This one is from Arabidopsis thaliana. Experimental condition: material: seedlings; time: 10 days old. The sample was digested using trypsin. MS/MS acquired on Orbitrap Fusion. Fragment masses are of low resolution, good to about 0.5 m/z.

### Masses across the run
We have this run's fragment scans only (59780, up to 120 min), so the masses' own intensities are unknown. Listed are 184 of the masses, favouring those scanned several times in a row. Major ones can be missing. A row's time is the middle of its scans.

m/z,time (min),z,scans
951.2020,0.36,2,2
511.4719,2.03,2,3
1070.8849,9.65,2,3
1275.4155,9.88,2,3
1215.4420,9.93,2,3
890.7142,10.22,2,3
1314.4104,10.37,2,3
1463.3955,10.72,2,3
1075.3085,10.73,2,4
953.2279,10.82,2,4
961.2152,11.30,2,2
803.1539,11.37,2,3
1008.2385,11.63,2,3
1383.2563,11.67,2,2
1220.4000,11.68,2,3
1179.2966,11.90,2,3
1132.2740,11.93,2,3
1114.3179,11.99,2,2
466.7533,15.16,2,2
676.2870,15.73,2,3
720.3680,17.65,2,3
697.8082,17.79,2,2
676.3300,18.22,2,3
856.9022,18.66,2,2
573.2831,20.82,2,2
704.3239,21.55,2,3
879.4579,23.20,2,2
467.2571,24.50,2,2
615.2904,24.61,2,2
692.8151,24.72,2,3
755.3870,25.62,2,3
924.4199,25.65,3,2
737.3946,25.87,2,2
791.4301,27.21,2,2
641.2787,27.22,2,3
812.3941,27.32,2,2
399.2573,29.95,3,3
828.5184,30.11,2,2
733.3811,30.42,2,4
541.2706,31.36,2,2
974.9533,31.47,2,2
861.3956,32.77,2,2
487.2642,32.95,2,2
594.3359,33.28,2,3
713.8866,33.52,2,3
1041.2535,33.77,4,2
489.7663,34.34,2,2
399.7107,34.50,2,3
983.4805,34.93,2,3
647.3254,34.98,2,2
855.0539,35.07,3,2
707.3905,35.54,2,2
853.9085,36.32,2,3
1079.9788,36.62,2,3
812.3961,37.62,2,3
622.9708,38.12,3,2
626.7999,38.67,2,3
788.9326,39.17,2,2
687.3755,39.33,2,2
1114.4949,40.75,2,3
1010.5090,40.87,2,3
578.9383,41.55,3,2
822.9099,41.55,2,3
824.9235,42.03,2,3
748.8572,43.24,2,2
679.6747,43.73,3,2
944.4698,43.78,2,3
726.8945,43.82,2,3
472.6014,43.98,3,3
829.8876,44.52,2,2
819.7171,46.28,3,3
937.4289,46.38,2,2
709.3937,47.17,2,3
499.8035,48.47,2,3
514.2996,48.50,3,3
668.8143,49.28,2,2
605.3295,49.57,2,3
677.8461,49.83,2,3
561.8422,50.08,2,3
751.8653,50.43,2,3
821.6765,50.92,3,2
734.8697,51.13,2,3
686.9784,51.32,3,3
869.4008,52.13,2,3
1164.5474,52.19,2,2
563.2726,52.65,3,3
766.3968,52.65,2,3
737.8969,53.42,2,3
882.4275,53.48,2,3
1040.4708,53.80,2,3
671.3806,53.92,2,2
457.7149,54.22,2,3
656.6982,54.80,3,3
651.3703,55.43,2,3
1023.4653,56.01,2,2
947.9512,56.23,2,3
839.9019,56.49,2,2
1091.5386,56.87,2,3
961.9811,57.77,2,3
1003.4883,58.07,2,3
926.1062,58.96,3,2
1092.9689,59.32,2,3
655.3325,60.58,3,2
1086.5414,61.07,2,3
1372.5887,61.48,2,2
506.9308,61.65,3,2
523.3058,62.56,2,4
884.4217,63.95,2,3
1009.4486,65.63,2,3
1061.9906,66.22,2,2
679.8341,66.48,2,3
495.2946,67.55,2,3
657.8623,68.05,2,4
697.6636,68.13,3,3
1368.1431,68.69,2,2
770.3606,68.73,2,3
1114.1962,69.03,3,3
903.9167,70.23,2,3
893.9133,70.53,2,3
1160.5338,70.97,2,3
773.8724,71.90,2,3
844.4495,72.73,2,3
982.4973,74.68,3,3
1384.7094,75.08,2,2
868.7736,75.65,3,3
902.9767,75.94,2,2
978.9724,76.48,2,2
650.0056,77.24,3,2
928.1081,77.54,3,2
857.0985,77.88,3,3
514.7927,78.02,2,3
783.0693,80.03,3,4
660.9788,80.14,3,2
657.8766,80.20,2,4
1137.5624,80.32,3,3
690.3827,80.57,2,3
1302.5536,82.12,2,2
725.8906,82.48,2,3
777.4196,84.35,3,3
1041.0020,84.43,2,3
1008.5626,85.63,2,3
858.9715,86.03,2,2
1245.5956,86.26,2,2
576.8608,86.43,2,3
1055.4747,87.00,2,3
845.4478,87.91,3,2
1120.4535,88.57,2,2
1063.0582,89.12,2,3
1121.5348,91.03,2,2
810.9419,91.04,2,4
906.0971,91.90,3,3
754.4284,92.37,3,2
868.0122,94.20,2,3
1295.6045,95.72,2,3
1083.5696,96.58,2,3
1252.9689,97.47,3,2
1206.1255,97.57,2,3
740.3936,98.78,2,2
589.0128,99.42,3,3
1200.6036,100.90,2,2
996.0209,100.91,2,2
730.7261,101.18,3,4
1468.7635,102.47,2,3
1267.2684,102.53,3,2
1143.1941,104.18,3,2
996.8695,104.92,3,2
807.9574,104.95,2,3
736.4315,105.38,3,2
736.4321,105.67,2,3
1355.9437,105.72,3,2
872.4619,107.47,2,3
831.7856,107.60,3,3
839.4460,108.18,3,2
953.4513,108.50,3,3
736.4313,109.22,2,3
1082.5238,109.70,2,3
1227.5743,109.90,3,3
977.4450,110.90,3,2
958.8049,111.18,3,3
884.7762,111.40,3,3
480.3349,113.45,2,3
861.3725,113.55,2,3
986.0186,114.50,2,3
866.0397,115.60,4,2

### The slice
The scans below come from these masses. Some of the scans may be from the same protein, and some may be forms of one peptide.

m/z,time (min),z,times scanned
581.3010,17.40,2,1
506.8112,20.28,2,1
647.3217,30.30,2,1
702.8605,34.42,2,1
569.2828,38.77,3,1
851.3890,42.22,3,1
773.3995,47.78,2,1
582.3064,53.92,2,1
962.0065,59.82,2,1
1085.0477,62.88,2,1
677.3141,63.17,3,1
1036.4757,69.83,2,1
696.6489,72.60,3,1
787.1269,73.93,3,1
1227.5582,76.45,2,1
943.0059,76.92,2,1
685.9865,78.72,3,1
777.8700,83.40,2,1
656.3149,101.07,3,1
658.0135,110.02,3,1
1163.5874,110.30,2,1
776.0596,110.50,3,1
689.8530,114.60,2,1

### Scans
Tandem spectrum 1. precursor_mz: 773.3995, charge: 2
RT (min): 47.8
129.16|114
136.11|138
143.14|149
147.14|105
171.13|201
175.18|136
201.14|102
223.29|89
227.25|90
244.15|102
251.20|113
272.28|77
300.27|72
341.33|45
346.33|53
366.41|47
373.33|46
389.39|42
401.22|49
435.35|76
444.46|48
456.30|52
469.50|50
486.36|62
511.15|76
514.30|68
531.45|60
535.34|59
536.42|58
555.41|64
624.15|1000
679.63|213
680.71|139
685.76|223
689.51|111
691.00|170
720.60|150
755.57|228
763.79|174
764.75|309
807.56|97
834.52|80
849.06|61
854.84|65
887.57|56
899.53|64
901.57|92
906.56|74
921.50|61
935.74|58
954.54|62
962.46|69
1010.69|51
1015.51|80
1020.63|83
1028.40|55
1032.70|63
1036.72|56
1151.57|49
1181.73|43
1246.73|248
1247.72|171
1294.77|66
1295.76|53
Best match: GLEPENVDKEFLR
Certainty: confident, 99%
Could also be: none
Fragment annotation: a2 = 143.14, b2 = 171.13, y1 = 175.18, a3 = 272.28, b3 = 300.27, y3 = 435.35, y10(2+) = 624.15, y11-18(2+) = 679.63, p-18(2+) = 764.75, y6 = 807.56, y7 = 906.56, a9 = 954.54, y8 = 1020.63, y10 = 1246.73, y10 M+1 = 1247.72

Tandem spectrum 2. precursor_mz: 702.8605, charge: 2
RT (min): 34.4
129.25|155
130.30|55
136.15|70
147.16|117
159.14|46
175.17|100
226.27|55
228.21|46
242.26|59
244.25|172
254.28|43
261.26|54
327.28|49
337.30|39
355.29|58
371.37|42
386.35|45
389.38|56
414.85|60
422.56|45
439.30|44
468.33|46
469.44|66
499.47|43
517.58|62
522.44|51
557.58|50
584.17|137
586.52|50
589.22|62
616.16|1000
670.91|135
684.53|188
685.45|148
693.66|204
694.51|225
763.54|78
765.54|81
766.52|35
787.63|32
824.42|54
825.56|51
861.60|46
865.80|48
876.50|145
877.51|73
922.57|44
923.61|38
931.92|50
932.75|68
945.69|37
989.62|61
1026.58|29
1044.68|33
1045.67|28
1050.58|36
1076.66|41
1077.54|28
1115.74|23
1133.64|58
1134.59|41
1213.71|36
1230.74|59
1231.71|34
Best match: SSPGSILM(ox)VQQNK
Certainty: confident, 99%
Could also be: none
Fragment annotation: y1-18 = 129.25, y1 or a2 = 147.16, b2 = 175.17, a3 or y2-17 = 244.25, b3-18 = 254.28, y2 = 261.26, y3-18 = 371.37, y3 = 389.38, y11(2+) = 616.16, p-18(2+) = 693.66, y6 = 763.54, y7 = 876.50, y7 M+1 = 877.51, y8 = 989.62, y9 = 1076.66, y9 M+1 = 1077.54, y10-18 = 1115.74, y10 = 1133.64, y10 M+1 = 1134.59, y11-17 = 1213.71

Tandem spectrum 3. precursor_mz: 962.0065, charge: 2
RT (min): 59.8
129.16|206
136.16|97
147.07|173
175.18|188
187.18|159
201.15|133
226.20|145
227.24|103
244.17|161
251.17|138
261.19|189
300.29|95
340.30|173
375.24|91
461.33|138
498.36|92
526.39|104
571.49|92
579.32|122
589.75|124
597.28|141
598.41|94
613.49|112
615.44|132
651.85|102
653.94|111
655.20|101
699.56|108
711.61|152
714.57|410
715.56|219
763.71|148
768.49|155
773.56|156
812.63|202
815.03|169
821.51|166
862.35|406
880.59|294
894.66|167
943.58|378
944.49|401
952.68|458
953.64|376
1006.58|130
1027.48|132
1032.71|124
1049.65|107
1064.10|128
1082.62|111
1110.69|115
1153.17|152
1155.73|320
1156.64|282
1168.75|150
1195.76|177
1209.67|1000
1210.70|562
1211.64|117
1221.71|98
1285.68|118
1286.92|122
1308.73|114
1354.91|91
Best match: SLVSDLIYKENEATVNK
Certainty: confident, 99%
Could also be: none
Fragment annotation: y1-18 = 129.16, immonium Y = 136.16, y1 = 147.07, b2 = 201.15, y2-17 = 244.17, y2 = 261.19, b3 = 300.29, y4 = 461.33, b6-18 = 597.28, b6 = 615.44, y11(2+) = 655.20, y12(2+) = 711.61, y14(2+) = 812.63, y15(2+) = 862.35, p-18(2+) = 952.68, y9 = 1032.71, y10 = 1195.76, y11 = 1308.73

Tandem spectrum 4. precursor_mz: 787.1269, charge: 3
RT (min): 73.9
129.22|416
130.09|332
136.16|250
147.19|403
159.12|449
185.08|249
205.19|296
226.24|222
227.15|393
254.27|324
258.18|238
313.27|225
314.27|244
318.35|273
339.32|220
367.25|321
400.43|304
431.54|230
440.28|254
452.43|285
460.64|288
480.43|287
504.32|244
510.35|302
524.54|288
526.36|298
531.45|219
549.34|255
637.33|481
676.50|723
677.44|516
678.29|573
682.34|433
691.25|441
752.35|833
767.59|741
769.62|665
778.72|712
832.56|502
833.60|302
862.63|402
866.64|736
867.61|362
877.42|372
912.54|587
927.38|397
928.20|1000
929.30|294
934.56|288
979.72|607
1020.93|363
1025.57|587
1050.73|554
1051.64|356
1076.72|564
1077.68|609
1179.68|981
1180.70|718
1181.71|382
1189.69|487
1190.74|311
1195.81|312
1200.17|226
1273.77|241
Best match: QAIVDKNPVVSSAALVSGLHLLK
Certainty: fairly confident, 90%
Could also be: none
Fragment annotation: y1-18 = 129.22, y1 = 147.19, b3 = 313.27, y4 = 510.35, y16(3+) = 531.45, b14(2+) = 691.25, y7 = 767.59, b7 = 769.62, y8 = 866.64, y8 M+1 = 867.61, y9 = 979.72, y10 = 1050.73, y10 M+1 = 1051.64

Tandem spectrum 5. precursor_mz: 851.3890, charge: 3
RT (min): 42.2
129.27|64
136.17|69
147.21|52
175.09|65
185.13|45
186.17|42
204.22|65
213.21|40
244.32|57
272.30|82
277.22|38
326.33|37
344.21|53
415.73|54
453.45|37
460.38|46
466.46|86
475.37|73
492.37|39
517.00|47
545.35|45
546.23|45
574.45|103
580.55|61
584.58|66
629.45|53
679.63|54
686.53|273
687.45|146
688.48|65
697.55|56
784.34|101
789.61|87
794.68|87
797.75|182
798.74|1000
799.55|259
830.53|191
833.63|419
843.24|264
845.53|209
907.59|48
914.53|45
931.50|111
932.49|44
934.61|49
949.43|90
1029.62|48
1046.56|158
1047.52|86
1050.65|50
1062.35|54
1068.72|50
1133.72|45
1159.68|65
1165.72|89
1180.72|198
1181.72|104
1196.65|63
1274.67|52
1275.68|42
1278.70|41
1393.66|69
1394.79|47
Best match: RFDDTNVTTDLDLDTGSGHNSGSK
Certainty: confident, 98%
Could also be: none
Fragment annotation: y1 = 147.21, y10(2+) or b8-18(2+) = 466.46, y5 = 492.37, b10-18(2+) = 574.45, y12(2+) = 580.55, y6 = 629.45, y7 = 686.53, y7 M+1 = 687.45, b12(2+) = 697.55, y9 = 830.53, p-18(3+) = 845.53, y10-17 = 914.53, y10 = 931.50, b8 = 949.43, y11 = 1046.56, y11 M+1 = 1047.52, b9 = 1050.65, y12 = 1159.68, b10 = 1165.72, y13 = 1274.67, y13 M+1 = 1275.68, b11 = 1278.70, b12 = 1393.66, b12 M+1 = 1394.79

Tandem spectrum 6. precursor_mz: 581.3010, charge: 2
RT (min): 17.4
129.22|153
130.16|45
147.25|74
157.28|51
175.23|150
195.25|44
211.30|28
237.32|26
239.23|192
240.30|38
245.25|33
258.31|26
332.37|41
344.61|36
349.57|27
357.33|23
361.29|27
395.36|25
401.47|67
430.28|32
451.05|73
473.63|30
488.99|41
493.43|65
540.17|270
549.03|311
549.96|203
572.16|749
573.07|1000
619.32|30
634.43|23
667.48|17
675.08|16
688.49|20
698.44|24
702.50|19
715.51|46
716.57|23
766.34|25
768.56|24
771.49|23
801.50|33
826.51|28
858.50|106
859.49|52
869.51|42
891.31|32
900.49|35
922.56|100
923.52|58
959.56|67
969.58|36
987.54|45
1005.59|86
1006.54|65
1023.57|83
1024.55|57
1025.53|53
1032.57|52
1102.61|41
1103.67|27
Best match: RFSHC(cam)LVSR
Certainty: confident, 99%
Could also be: none
Fragment annotation: a1 = 129.22, y1 = 175.23, y2-17 = 245.25, y3 = 361.29, p-18(2+) = 572.16, y5 = 634.43, b5 = 688.49, y6 = 771.49, b6 = 801.50, y7 = 858.50, y7 M+1 = 859.49, b7 = 900.49, a8 = 959.56, b8-18 = 969.58, y8 = 1005.59, y8 M+1 = 1006.54

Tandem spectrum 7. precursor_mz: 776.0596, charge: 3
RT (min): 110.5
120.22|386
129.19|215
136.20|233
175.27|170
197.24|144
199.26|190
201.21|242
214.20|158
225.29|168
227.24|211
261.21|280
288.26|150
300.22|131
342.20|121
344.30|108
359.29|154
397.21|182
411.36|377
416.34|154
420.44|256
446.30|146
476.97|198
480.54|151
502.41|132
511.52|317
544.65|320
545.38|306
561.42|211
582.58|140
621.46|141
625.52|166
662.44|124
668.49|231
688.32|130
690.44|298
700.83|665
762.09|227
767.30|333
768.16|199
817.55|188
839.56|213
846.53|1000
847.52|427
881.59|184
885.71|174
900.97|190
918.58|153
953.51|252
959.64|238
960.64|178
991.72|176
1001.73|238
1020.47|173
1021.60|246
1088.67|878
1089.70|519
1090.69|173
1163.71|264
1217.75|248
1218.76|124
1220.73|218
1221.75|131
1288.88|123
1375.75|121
Best match: LSPVFEEDVFGFLGVENSVNK
Certainty: confident, 99%
Could also be: none
Fragment annotation: immonium F = 120.22, y1-18 = 129.19, b2 = 201.21, y2 = 261.21, b4 = 397.21, y9(2+) = 480.54, y5 = 561.42, y11(2+) or b10(2+) = 582.58, y6 = 690.44, y8 = 846.53, y8 M+1 = 847.52, y9 = 959.64, y9 M+1 = 960.64, y11 or b10 = 1163.71, b11 = 1220.73, b11 M+1 = 1221.75

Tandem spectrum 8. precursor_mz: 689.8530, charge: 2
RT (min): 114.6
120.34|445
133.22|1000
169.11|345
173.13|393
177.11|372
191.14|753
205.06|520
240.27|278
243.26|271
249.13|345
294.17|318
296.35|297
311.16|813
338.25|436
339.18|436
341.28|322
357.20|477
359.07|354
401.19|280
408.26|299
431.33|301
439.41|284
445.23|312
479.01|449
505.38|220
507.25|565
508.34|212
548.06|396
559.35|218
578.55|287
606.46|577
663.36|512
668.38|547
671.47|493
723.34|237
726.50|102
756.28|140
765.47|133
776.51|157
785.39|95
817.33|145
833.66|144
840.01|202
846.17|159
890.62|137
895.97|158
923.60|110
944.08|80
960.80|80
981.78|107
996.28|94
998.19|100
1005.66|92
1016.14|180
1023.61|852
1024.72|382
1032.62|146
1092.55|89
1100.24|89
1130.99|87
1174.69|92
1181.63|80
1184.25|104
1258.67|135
Best match: unidentified

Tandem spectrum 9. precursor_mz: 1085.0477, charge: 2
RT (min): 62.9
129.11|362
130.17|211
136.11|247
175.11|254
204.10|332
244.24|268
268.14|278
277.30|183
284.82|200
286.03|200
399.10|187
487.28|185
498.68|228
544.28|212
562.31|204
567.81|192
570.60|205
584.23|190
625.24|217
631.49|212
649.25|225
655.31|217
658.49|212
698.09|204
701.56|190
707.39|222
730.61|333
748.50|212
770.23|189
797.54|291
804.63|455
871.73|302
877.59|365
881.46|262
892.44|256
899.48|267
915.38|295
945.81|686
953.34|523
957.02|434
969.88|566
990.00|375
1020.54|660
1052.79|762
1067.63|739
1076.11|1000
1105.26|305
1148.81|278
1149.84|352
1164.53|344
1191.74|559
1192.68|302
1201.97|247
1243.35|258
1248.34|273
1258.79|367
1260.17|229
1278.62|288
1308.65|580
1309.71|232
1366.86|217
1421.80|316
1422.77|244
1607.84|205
Best match: ATLYLSVLGGDGTVDTDKESK
Certainty: fairly confident, 90%
Could also be: none
Fragment annotation: y1-18 = 129.11, immonium Y = 136.11, b3-18 = 268.14, b3 = 286.03, b5-18 = 544.28, b5 = 562.31, b6-18 = 631.49, b6 = 649.25, y6 = 707.39, b7 = 748.50, y16(2+) = 804.63, p-18(2+) = 1076.11, y13 = 1308.65, y13 M+1 = 1309.71, y14 = 1421.80, y14 M+1 = 1422.77, y16 = 1607.84

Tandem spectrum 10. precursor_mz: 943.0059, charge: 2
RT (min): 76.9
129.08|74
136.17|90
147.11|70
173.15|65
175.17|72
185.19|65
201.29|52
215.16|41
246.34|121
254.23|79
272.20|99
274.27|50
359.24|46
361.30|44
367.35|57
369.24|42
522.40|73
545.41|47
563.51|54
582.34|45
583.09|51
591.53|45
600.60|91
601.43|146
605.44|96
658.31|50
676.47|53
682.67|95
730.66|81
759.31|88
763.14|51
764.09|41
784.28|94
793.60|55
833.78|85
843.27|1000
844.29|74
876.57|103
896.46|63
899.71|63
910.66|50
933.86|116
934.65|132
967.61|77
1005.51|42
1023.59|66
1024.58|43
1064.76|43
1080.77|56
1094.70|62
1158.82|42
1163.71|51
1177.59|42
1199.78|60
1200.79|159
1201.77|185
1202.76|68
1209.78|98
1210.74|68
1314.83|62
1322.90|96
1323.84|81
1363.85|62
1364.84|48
Best match: SLPAGHLDATTLADYLVK
Certainty: confident, 99%
Could also be: none
Fragment annotation: immonium Y = 136.17, y1 = 147.11, a2 = 173.15, b2 = 201.29, y2 = 246.34, y3 = 359.24, b4 = 369.24, y4 = 522.40, b6-18 = 545.41, b6 = 563.51, y11(2+) = 605.44, b7 = 676.47, b14(2+) = 682.67, y13(2+) = 730.66, y14(2+) = 759.31, y16(2+) = 843.27, y17(2+) = 899.71, p-18(2+) = 933.86, y9 = 1023.59, y9 M+1 = 1024.58, b11 = 1064.76, y10 = 1094.70, b12 = 1177.59, y11 = 1209.78, y11 M+1 = 1210.74, y12 = 1322.90, y12 M+1 = 1323.84, b14 = 1363.85, b14 M+1 = 1364.84

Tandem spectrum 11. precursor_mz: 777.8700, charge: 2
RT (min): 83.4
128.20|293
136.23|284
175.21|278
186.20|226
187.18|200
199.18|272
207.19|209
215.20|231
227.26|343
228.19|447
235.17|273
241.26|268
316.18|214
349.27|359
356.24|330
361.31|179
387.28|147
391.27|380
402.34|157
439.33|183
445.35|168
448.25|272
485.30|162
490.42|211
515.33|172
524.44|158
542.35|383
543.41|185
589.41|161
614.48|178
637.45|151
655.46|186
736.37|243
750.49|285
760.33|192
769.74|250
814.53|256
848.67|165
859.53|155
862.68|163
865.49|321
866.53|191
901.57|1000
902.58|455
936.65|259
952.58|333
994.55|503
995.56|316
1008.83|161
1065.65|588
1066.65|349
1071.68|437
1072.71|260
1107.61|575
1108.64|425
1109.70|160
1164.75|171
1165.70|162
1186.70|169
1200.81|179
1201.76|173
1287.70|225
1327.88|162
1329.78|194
Best match: SFNVIEEFNNWR
Certainty: confident, 99%
Could also be: none
Fragment annotation: y1 = 175.21, a2 = 207.19, b2 = 235.17, b3 = 349.27, y2 = 361.31, b4 = 448.25, y4 = 589.41, y5 = 736.37, y6 = 865.49, y6 M+1 = 866.53, y7 = 994.55, y7 M+1 = 995.56, y8 = 1107.61, y8 M+1 = 1108.64

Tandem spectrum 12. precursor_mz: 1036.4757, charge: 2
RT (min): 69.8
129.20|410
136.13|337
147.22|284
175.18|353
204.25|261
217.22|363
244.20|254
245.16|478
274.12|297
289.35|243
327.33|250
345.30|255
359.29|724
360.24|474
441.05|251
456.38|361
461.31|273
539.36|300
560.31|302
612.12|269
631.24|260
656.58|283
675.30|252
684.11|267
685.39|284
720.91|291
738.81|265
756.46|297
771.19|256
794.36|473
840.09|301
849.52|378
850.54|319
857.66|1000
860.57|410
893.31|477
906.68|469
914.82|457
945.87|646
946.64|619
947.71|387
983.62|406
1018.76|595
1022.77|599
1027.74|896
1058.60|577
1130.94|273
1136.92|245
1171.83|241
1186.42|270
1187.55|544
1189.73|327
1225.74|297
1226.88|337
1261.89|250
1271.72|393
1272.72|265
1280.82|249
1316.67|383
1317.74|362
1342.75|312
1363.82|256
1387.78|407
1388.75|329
Best match: (+26)-AFNPTQAEETYSM(ox)VTANR
Certainty: fairly confident, 90%
Could also be: none
Fragment annotation: immonium Y = 136.13, y1 = 175.18, a2 = 217.22, b2 = 245.16, y2 = 289.35, b3 = 359.29, b4 = 456.38, y4 = 461.31, b5-18 = 539.36, y5 = 560.31, b6 = 685.39, b7 = 756.46, y7 = 794.36, y15(2+) = 857.66, y16(2+) = 914.82, p-18(2+) = 1027.74, y9 = 1058.60, y10 = 1187.55, y11 = 1316.67, y11 M+1 = 1317.74, y12 = 1387.78, y12 M+1 = 1388.75

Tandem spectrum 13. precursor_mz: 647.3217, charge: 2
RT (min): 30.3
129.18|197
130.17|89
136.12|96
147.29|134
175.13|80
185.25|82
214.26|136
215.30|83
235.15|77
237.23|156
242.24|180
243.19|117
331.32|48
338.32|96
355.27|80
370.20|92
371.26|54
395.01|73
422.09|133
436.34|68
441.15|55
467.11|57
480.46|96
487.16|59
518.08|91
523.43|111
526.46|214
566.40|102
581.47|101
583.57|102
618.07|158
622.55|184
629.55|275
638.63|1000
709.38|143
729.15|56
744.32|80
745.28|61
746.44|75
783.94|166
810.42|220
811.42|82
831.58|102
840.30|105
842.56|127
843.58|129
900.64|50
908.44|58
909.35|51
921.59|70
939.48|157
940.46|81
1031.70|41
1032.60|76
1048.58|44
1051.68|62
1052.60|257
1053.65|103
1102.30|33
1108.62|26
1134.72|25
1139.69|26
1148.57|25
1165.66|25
Best match: QLLETSVSC(cam)EK
Certainty: confident, 99%
Could also be: none
Fragment annotation: y1-18 = 129.18, y1 = 147.29, a2 = 214.26, b2 = 242.24, b3-17 = 338.32, y3 = 436.34, y4 = 523.43, y10(2+) = 583.57, p-18(2+) = 638.63, y6 = 709.38, y7 = 810.42, y7 M+1 = 811.42, y8-18 = 921.59, y8 = 939.48, y8 M+1 = 940.46, y9 = 1052.60, y9 M+1 = 1053.65, y10-17 = 1148.57, y10 = 1165.66

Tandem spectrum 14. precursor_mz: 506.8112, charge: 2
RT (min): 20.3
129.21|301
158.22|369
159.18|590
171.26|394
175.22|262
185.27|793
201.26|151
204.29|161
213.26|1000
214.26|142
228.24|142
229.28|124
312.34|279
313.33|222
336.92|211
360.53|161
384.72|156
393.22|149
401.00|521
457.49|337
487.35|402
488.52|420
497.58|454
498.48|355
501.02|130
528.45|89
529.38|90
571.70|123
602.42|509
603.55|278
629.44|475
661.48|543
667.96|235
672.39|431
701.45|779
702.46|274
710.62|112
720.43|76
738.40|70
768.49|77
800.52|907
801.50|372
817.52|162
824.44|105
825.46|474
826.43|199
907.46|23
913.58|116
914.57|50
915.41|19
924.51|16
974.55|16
Best match: VLVVDSRPK
Certainty: confident, 98%
Could also be: none
Fragment annotation: y1-18 = 129.21, a2 = 185.27, b2 = 213.26, b3 = 312.34, y7(2+) = 401.00, y8(2+) = 457.49, y4 = 487.35, p-18(2+) = 497.58, y5 = 602.42, y6 = 701.45, y6 M+1 = 702.46, y7 = 800.52, y7 M+1 = 801.50, y8 = 913.58, y8 M+1 = 914.57

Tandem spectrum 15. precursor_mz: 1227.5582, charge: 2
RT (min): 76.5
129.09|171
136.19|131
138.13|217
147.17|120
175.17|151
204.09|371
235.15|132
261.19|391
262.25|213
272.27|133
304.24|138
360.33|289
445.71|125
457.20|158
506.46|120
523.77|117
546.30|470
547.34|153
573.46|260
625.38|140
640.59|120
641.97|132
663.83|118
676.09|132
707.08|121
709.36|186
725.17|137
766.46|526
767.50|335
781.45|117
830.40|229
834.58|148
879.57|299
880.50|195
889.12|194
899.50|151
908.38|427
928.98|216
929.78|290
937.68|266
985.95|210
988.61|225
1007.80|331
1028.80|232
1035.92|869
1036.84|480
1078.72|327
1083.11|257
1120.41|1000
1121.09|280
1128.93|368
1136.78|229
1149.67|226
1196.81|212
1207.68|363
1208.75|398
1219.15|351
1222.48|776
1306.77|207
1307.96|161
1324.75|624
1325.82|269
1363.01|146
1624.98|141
Best match: FSSYGSTGSNC(cam)VAEQLGYWVNK
Certainty: confident, 99%
Could also be: none
Fragment annotation: y1-18 = 129.09, immonium Y = 136.19, y1 = 147.17, b2 = 235.15, y2 = 261.19, b3-18 = 304.24, y3 = 360.33, a4 = 457.20, y4 = 546.30, y4 M+1 = 547.34, y5 = 709.36, y6 = 766.46, y6 M+1 = 767.50, y14(2+) = 834.58, y7 = 879.57, y7 M+1 = 880.50, b10 = 988.61, y9 = 1136.78, y10 = 1207.68, y11 = 1306.77, y11 M+1 = 1307.96

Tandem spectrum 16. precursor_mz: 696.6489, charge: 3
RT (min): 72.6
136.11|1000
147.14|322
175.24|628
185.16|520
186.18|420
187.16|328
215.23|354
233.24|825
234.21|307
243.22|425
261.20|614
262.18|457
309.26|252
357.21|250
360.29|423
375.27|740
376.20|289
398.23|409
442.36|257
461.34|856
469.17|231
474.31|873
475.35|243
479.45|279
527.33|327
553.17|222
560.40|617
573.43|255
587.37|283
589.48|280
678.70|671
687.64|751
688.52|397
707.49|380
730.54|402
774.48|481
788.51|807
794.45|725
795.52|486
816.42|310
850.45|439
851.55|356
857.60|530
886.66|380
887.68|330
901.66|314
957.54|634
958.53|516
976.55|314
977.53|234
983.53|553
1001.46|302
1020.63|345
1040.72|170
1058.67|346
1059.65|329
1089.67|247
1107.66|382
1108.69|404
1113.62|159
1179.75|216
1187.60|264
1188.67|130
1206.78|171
Relative to scan 12, this peptide measures about 15.99 Da heavier. The peaks in common include scan 12's y1, y4, y5, y7, y9, y10 and y15(2+). Shifted by that mass: that scan's b2 to 261.20, b3 to 375.27.
Best match: (ac)-AFNPTQAEETYSM(ox)VTANR
Certainty: leaning, 75%
Could also be: another sequence or form (doubtful, 25%)
Fragment annotation: immonium Y = 136.11, y1 = 175.24, a2 = 233.24, b2-18 = 243.22, b2 = 261.20, b3-18 = 357.21, y3 = 360.29, b3 = 375.27, y4 = 461.34, y8(2+) = 479.45, y5 = 560.40, b5 = 573.43, y6 = 707.49, y7 = 794.45, y15(2+) = 857.60, y8 = 957.54, y9 = 1058.67, b10-18 = 1113.62, y10 = 1187.60, y10 M+1 = 1188.67

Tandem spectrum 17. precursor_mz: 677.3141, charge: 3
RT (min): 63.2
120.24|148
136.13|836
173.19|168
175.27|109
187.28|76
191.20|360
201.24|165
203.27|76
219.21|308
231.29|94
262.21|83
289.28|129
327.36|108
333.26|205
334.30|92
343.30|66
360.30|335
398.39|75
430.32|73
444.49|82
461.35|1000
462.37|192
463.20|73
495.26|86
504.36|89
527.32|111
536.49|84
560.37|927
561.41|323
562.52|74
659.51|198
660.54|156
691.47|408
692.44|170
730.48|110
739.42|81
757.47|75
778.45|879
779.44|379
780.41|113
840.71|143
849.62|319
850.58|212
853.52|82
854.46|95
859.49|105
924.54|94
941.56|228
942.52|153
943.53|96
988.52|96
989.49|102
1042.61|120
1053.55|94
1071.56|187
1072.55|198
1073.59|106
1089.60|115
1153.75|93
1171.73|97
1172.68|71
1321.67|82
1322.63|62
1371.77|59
Relative to scan 12, this peptide measures about 42.02 Da lighter. The peaks in common include scan 12's y1, y2, y4 and y5.
Best match: AFNPTQAEETYSMVTANR
Certainty: confident, 99%
Could also be: none
Fragment annotation: immonium F = 120.24, immonium Y = 136.13, y1 = 175.27, a2 = 191.20, b2-18 = 201.24, b2 = 219.21, y4(2+) = 231.29, y2 = 289.28, b3 = 333.26, y3-17 = 343.30, y3 = 360.30, b4 = 430.32, y4 = 461.35, y4 M+1 = 462.37, b10-18(2+) = 536.49, y5 = 560.37, y5 M+1 = 561.41, b6 = 659.51, y6 = 691.47, y6 M+1 = 692.44, b7 = 730.48, y7 = 778.45, y7 M+1 = 779.44, y15-18(2+) = 840.71, y15(2+) = 849.62, b8 = 859.49, y8-17 = 924.54, y8 = 941.56, y8 M+1 = 942.52, b9 = 988.52, y9 = 1042.61, b10-18 = 1071.56, b10-17 = 1072.55, b10-17 M+1 = 1073.59, b10 = 1089.60, y10 = 1171.73, y10 M+1 = 1172.68, b12-18 = 1321.67, y12 = 1371.77

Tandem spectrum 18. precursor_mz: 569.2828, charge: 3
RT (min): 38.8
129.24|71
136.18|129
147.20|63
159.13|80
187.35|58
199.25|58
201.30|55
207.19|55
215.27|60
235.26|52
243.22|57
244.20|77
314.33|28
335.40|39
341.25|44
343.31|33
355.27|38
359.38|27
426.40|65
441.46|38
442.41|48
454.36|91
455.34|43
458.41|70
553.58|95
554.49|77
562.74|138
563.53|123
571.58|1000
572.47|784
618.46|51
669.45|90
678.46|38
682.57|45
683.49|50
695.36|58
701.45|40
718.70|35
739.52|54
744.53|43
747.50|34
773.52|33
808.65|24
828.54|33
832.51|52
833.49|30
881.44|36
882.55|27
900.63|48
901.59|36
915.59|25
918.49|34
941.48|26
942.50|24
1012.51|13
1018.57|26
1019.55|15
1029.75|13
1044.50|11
Best match: not identified

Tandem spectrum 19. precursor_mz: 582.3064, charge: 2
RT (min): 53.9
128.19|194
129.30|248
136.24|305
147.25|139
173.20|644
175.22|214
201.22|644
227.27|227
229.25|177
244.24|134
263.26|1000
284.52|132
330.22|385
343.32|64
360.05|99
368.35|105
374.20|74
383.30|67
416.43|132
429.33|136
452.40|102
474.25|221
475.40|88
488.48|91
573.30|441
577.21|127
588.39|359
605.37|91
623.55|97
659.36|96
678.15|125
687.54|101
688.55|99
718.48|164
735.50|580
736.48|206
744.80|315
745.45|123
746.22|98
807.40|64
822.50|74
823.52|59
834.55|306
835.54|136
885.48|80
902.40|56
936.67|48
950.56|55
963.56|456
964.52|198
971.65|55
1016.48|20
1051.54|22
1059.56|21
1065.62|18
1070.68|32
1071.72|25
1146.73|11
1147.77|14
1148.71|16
Best match: SIEVFGDQIR
Certainty: confident, 99%
Could also be: none
Fragment annotation: a2 = 173.20, y1 = 175.22, b2 = 201.22, b3 = 330.22, y6(2+) = 368.35, y3 = 416.43, b4 = 429.33, p-18(2+) = 573.30, y5 = 588.39, a6 = 605.37, y6-17 = 718.48, y6 = 735.50, y6 M+1 = 736.48, y7 = 834.55, y7 M+1 = 835.54, y8 = 963.56, y8 M+1 = 964.52, b9-18 = 971.65, y9-17 = 1059.56

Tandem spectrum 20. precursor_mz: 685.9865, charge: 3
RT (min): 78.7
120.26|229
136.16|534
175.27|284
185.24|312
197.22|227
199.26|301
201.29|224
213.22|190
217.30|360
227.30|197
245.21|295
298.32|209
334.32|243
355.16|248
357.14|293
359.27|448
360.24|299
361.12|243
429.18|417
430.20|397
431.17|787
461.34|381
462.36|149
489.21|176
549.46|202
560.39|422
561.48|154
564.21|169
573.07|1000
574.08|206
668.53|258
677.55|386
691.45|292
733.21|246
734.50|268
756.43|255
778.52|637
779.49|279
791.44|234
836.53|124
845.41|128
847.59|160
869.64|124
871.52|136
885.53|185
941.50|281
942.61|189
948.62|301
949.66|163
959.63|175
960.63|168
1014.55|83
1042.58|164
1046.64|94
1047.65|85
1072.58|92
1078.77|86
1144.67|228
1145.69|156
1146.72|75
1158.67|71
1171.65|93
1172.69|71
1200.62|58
Against scan 12, the neutral mass is about 16.00 Da lighter. Recurring here: that scan's b2, b3, b7, y1, y4 and y5. Shifted by that mass: that scan's y7 to 778.52, y9 to 1042.58, y10 to 1171.65.
Best match: (+26)-AFNPTQAEETYSMVTANR
Certainty: fairly confident, 85%
Could also be: another sequence or form (doubtful, 15%)
Fragment annotation: immonium F = 120.26, immonium Y = 136.16, y1 = 175.27, a2 = 217.30, b2 = 245.21, b3 = 359.27, y3 = 360.24, y4 = 461.34, y4 M+1 = 462.36, b10-18(2+) = 549.46, y5 = 560.39, y5 M+1 = 561.48, y12-18(2+) = 677.55, y6 = 691.45, b7 = 756.43, y7 = 778.52, y7 M+1 = 779.49, b8 = 885.53, y8 = 941.50, y8 M+1 = 942.61, b9 = 1014.55, y9 = 1042.58, y10 = 1171.65, y10 M+1 = 1172.69

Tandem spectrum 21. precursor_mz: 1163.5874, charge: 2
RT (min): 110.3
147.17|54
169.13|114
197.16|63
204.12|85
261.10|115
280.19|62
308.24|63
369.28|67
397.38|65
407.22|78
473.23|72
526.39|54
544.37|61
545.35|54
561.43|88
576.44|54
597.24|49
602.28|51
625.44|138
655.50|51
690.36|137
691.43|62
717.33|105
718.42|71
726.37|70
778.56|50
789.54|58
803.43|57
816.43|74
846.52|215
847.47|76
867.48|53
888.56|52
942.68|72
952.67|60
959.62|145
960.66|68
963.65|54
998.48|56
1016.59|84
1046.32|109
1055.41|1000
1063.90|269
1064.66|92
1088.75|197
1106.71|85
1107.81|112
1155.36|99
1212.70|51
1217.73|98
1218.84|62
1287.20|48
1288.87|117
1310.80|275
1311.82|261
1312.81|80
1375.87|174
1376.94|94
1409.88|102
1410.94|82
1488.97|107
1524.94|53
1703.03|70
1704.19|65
Same neutral mass as scan 7, at another charge and at about the same time. Shared peaks include scan 7's b4, y2, y5, y6, y8 and y9.
Best match: LSPVFEEDVFGFLGVENSVNK
Certainty: confident, 99%
Could also be: none
Fragment annotation: y1 = 147.17, y2 = 261.10, b3-18 = 280.19, a4 = 369.28, b4 = 397.38, b5-18 = 526.39, y5 = 561.43, b6-18 = 655.50, y6 = 690.36, y6 M+1 = 691.43, y7 = 789.54, y8 = 846.52, y8 M+1 = 847.47, y9-17 = 942.68, y9 = 959.62, y9 M+1 = 960.66, b9-18 = 998.48, b9 = 1016.59, y19(2+) = 1063.90, y10-18 = 1088.75, y10 = 1106.71, y12 = 1310.80, y12 M+1 = 1311.82, y13 = 1409.88, y13 M+1 = 1410.94, y14 = 1524.94

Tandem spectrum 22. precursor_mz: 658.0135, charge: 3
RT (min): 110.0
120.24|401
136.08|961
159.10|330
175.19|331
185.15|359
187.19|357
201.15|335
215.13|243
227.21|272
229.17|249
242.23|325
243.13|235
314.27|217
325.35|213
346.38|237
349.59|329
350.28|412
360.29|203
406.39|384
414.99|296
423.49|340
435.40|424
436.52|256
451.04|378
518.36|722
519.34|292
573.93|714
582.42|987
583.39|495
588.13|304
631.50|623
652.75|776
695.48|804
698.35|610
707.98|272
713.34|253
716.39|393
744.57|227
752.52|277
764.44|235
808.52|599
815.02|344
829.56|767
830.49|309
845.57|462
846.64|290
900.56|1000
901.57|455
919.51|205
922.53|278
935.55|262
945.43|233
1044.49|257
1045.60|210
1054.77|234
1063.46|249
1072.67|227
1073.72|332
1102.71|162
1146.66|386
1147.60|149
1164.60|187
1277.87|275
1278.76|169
Best match: RDDLESLAYTLIFLM(ox)R
Certainty: confident, 99%
Could also be: none
Fragment annotation: immonium F = 120.24, immonium Y = 136.08, y1 = 175.19, y3 = 435.40, b8(2+) = 451.04, y4 = 582.42, y4 M+1 = 583.39, y5 = 695.48, b6 = 716.39, y6 = 808.52, b7 = 829.56, b7 M+1 = 830.49, b8 = 900.56, b8 M+1 = 901.57, b9 = 1063.46, y8 = 1072.67, b10 = 1164.60, b11 = 1277.87, b11 M+1 = 1278.76

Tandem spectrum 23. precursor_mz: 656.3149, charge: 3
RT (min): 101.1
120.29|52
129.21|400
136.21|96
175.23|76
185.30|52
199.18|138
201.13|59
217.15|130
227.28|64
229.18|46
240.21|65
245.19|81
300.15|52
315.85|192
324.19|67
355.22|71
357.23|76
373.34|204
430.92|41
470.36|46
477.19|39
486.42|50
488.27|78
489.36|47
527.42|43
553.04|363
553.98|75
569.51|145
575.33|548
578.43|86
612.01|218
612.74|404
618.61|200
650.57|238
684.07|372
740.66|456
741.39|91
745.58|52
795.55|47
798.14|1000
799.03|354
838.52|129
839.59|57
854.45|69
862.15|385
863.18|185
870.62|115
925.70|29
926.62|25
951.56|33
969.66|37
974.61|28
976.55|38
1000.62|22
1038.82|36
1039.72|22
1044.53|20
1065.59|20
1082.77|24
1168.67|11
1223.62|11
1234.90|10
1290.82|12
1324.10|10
Best match: DEKDLFDIMDDWLRR
Certainty: confident, 99%
Could also be: none
Fragment annotation: immonium F = 120.29, y1 = 175.23, a2 = 217.15, b2-18 = 227.28, b2 = 245.19, y4(2+) = 315.85, b3-18 = 355.22, b3 = 373.34, y6(2+) = 430.92, b4-18 = 470.36, b4 = 488.27, y8(2+) = 553.04, y13(3+) = 575.33, b10(2+) = 612.01, p-18(3+) = 650.57, y10(2+) = 684.07, y11(2+) = 740.66, y5 = 745.58, y12(2+) = 798.14, y13(2+) = 862.15, y7-17 = 974.61, b8 = 976.55

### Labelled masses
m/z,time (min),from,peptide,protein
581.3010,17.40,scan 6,RFSHC(cam)LVSR,Peptidase A1 domain-containing protein (A0A178VK55)
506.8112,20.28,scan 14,VLVVDSRPK,Translation initiation factor eIF2B subunit delta (A0A654G655)
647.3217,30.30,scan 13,QLLETSVSC(cam)EK,PHYB (or a close relative)
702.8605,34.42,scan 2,SSPGSILM(ox)VQQNK,NUP96
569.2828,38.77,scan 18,unlabelled,-
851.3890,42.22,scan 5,RFDDTNVTTDLDLDTGSGHNSGSK,Peptidase A1 domain-containing protein (A0A178VK55)
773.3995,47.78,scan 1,GLEPENVDKEFLR,PUR7
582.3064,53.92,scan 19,SIEVFGDQIR,PHYB
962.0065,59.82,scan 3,SLVSDLIYKENEATVNK,PHYB
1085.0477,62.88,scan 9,ATLYLSVLGGDGTVDTDKESK,At4g34450
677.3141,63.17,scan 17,AFNPTQAEETYSMVTANR,psbD
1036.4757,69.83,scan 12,(+26)-AFNPTQAEETYSM(ox)VTANR,psbD
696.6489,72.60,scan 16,(ac)-AFNPTQAEETYSM(ox)VTANR (uncertain),"psbD, if the peptide is right"
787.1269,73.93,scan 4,QAIVDKNPVVSSAALVSGLHLLK,At4g34450
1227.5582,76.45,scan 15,FSSYGSTGSNC(cam)VAEQLGYWVNK,At5g10920
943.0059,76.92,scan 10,SLPAGHLDATTLADYLVK,At5g10920
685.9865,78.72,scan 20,(+26)-AFNPTQAEETYSMVTANR,psbD
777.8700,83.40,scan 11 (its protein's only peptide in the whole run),SFNVIEEFNNWR,Translation initiation factor eIF2B subunit alpha (A0A1P8AVS2) (rests on one peptide)
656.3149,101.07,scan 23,DEKDLFDIMDDWLRR,psbD
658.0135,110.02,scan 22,RDDLESLAYTLIFLM(ox)R,non-specific serine/threonine protein kinase (A0A7G2EM74)
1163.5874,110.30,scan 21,LSPVFEEDVFGFLGVENSVNK,At5g10920
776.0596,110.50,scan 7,LSPVFEEDVFGFLGVENSVNK,At5g10920
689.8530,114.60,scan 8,unlabelled,-

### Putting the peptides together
- Scans 3, 13 and 19: 3 peptides of Phytochrome B (PHYB, P14713). These scans cover residues 698-714, 964-974 and 1034-1043 of its 1172 residues. 1 of the peptides could also come from a close relative.
- Scans 4 and 9: 2 peptides of Coatomer subunit gamma (At4g34450, Q0WW26). These scans cover residues 148-170 and 533-553 of its 886 residues.
- Scans 5 and 6: 2 peptides of Peptidase A1 domain-containing protein (AXX17_At3g46910, A0A178VK55). These scans cover residues 247-279 of its 470 residues.
- Scans 7, 10, 15 and 21: 3 peptides of Argininosuccinate lyase, chloroplastic (At5g10920, Q9LEU8). These scans cover residues 415-432 and 469-511 of its 517 residues.
- Scans 12, 17, 20 and 23: 2 peptides of Photosystem II D2 protein (psbD, P56761). These scans cover residues 11-25 and 235-252 of its 353 residues. Scan 16 may belong here too.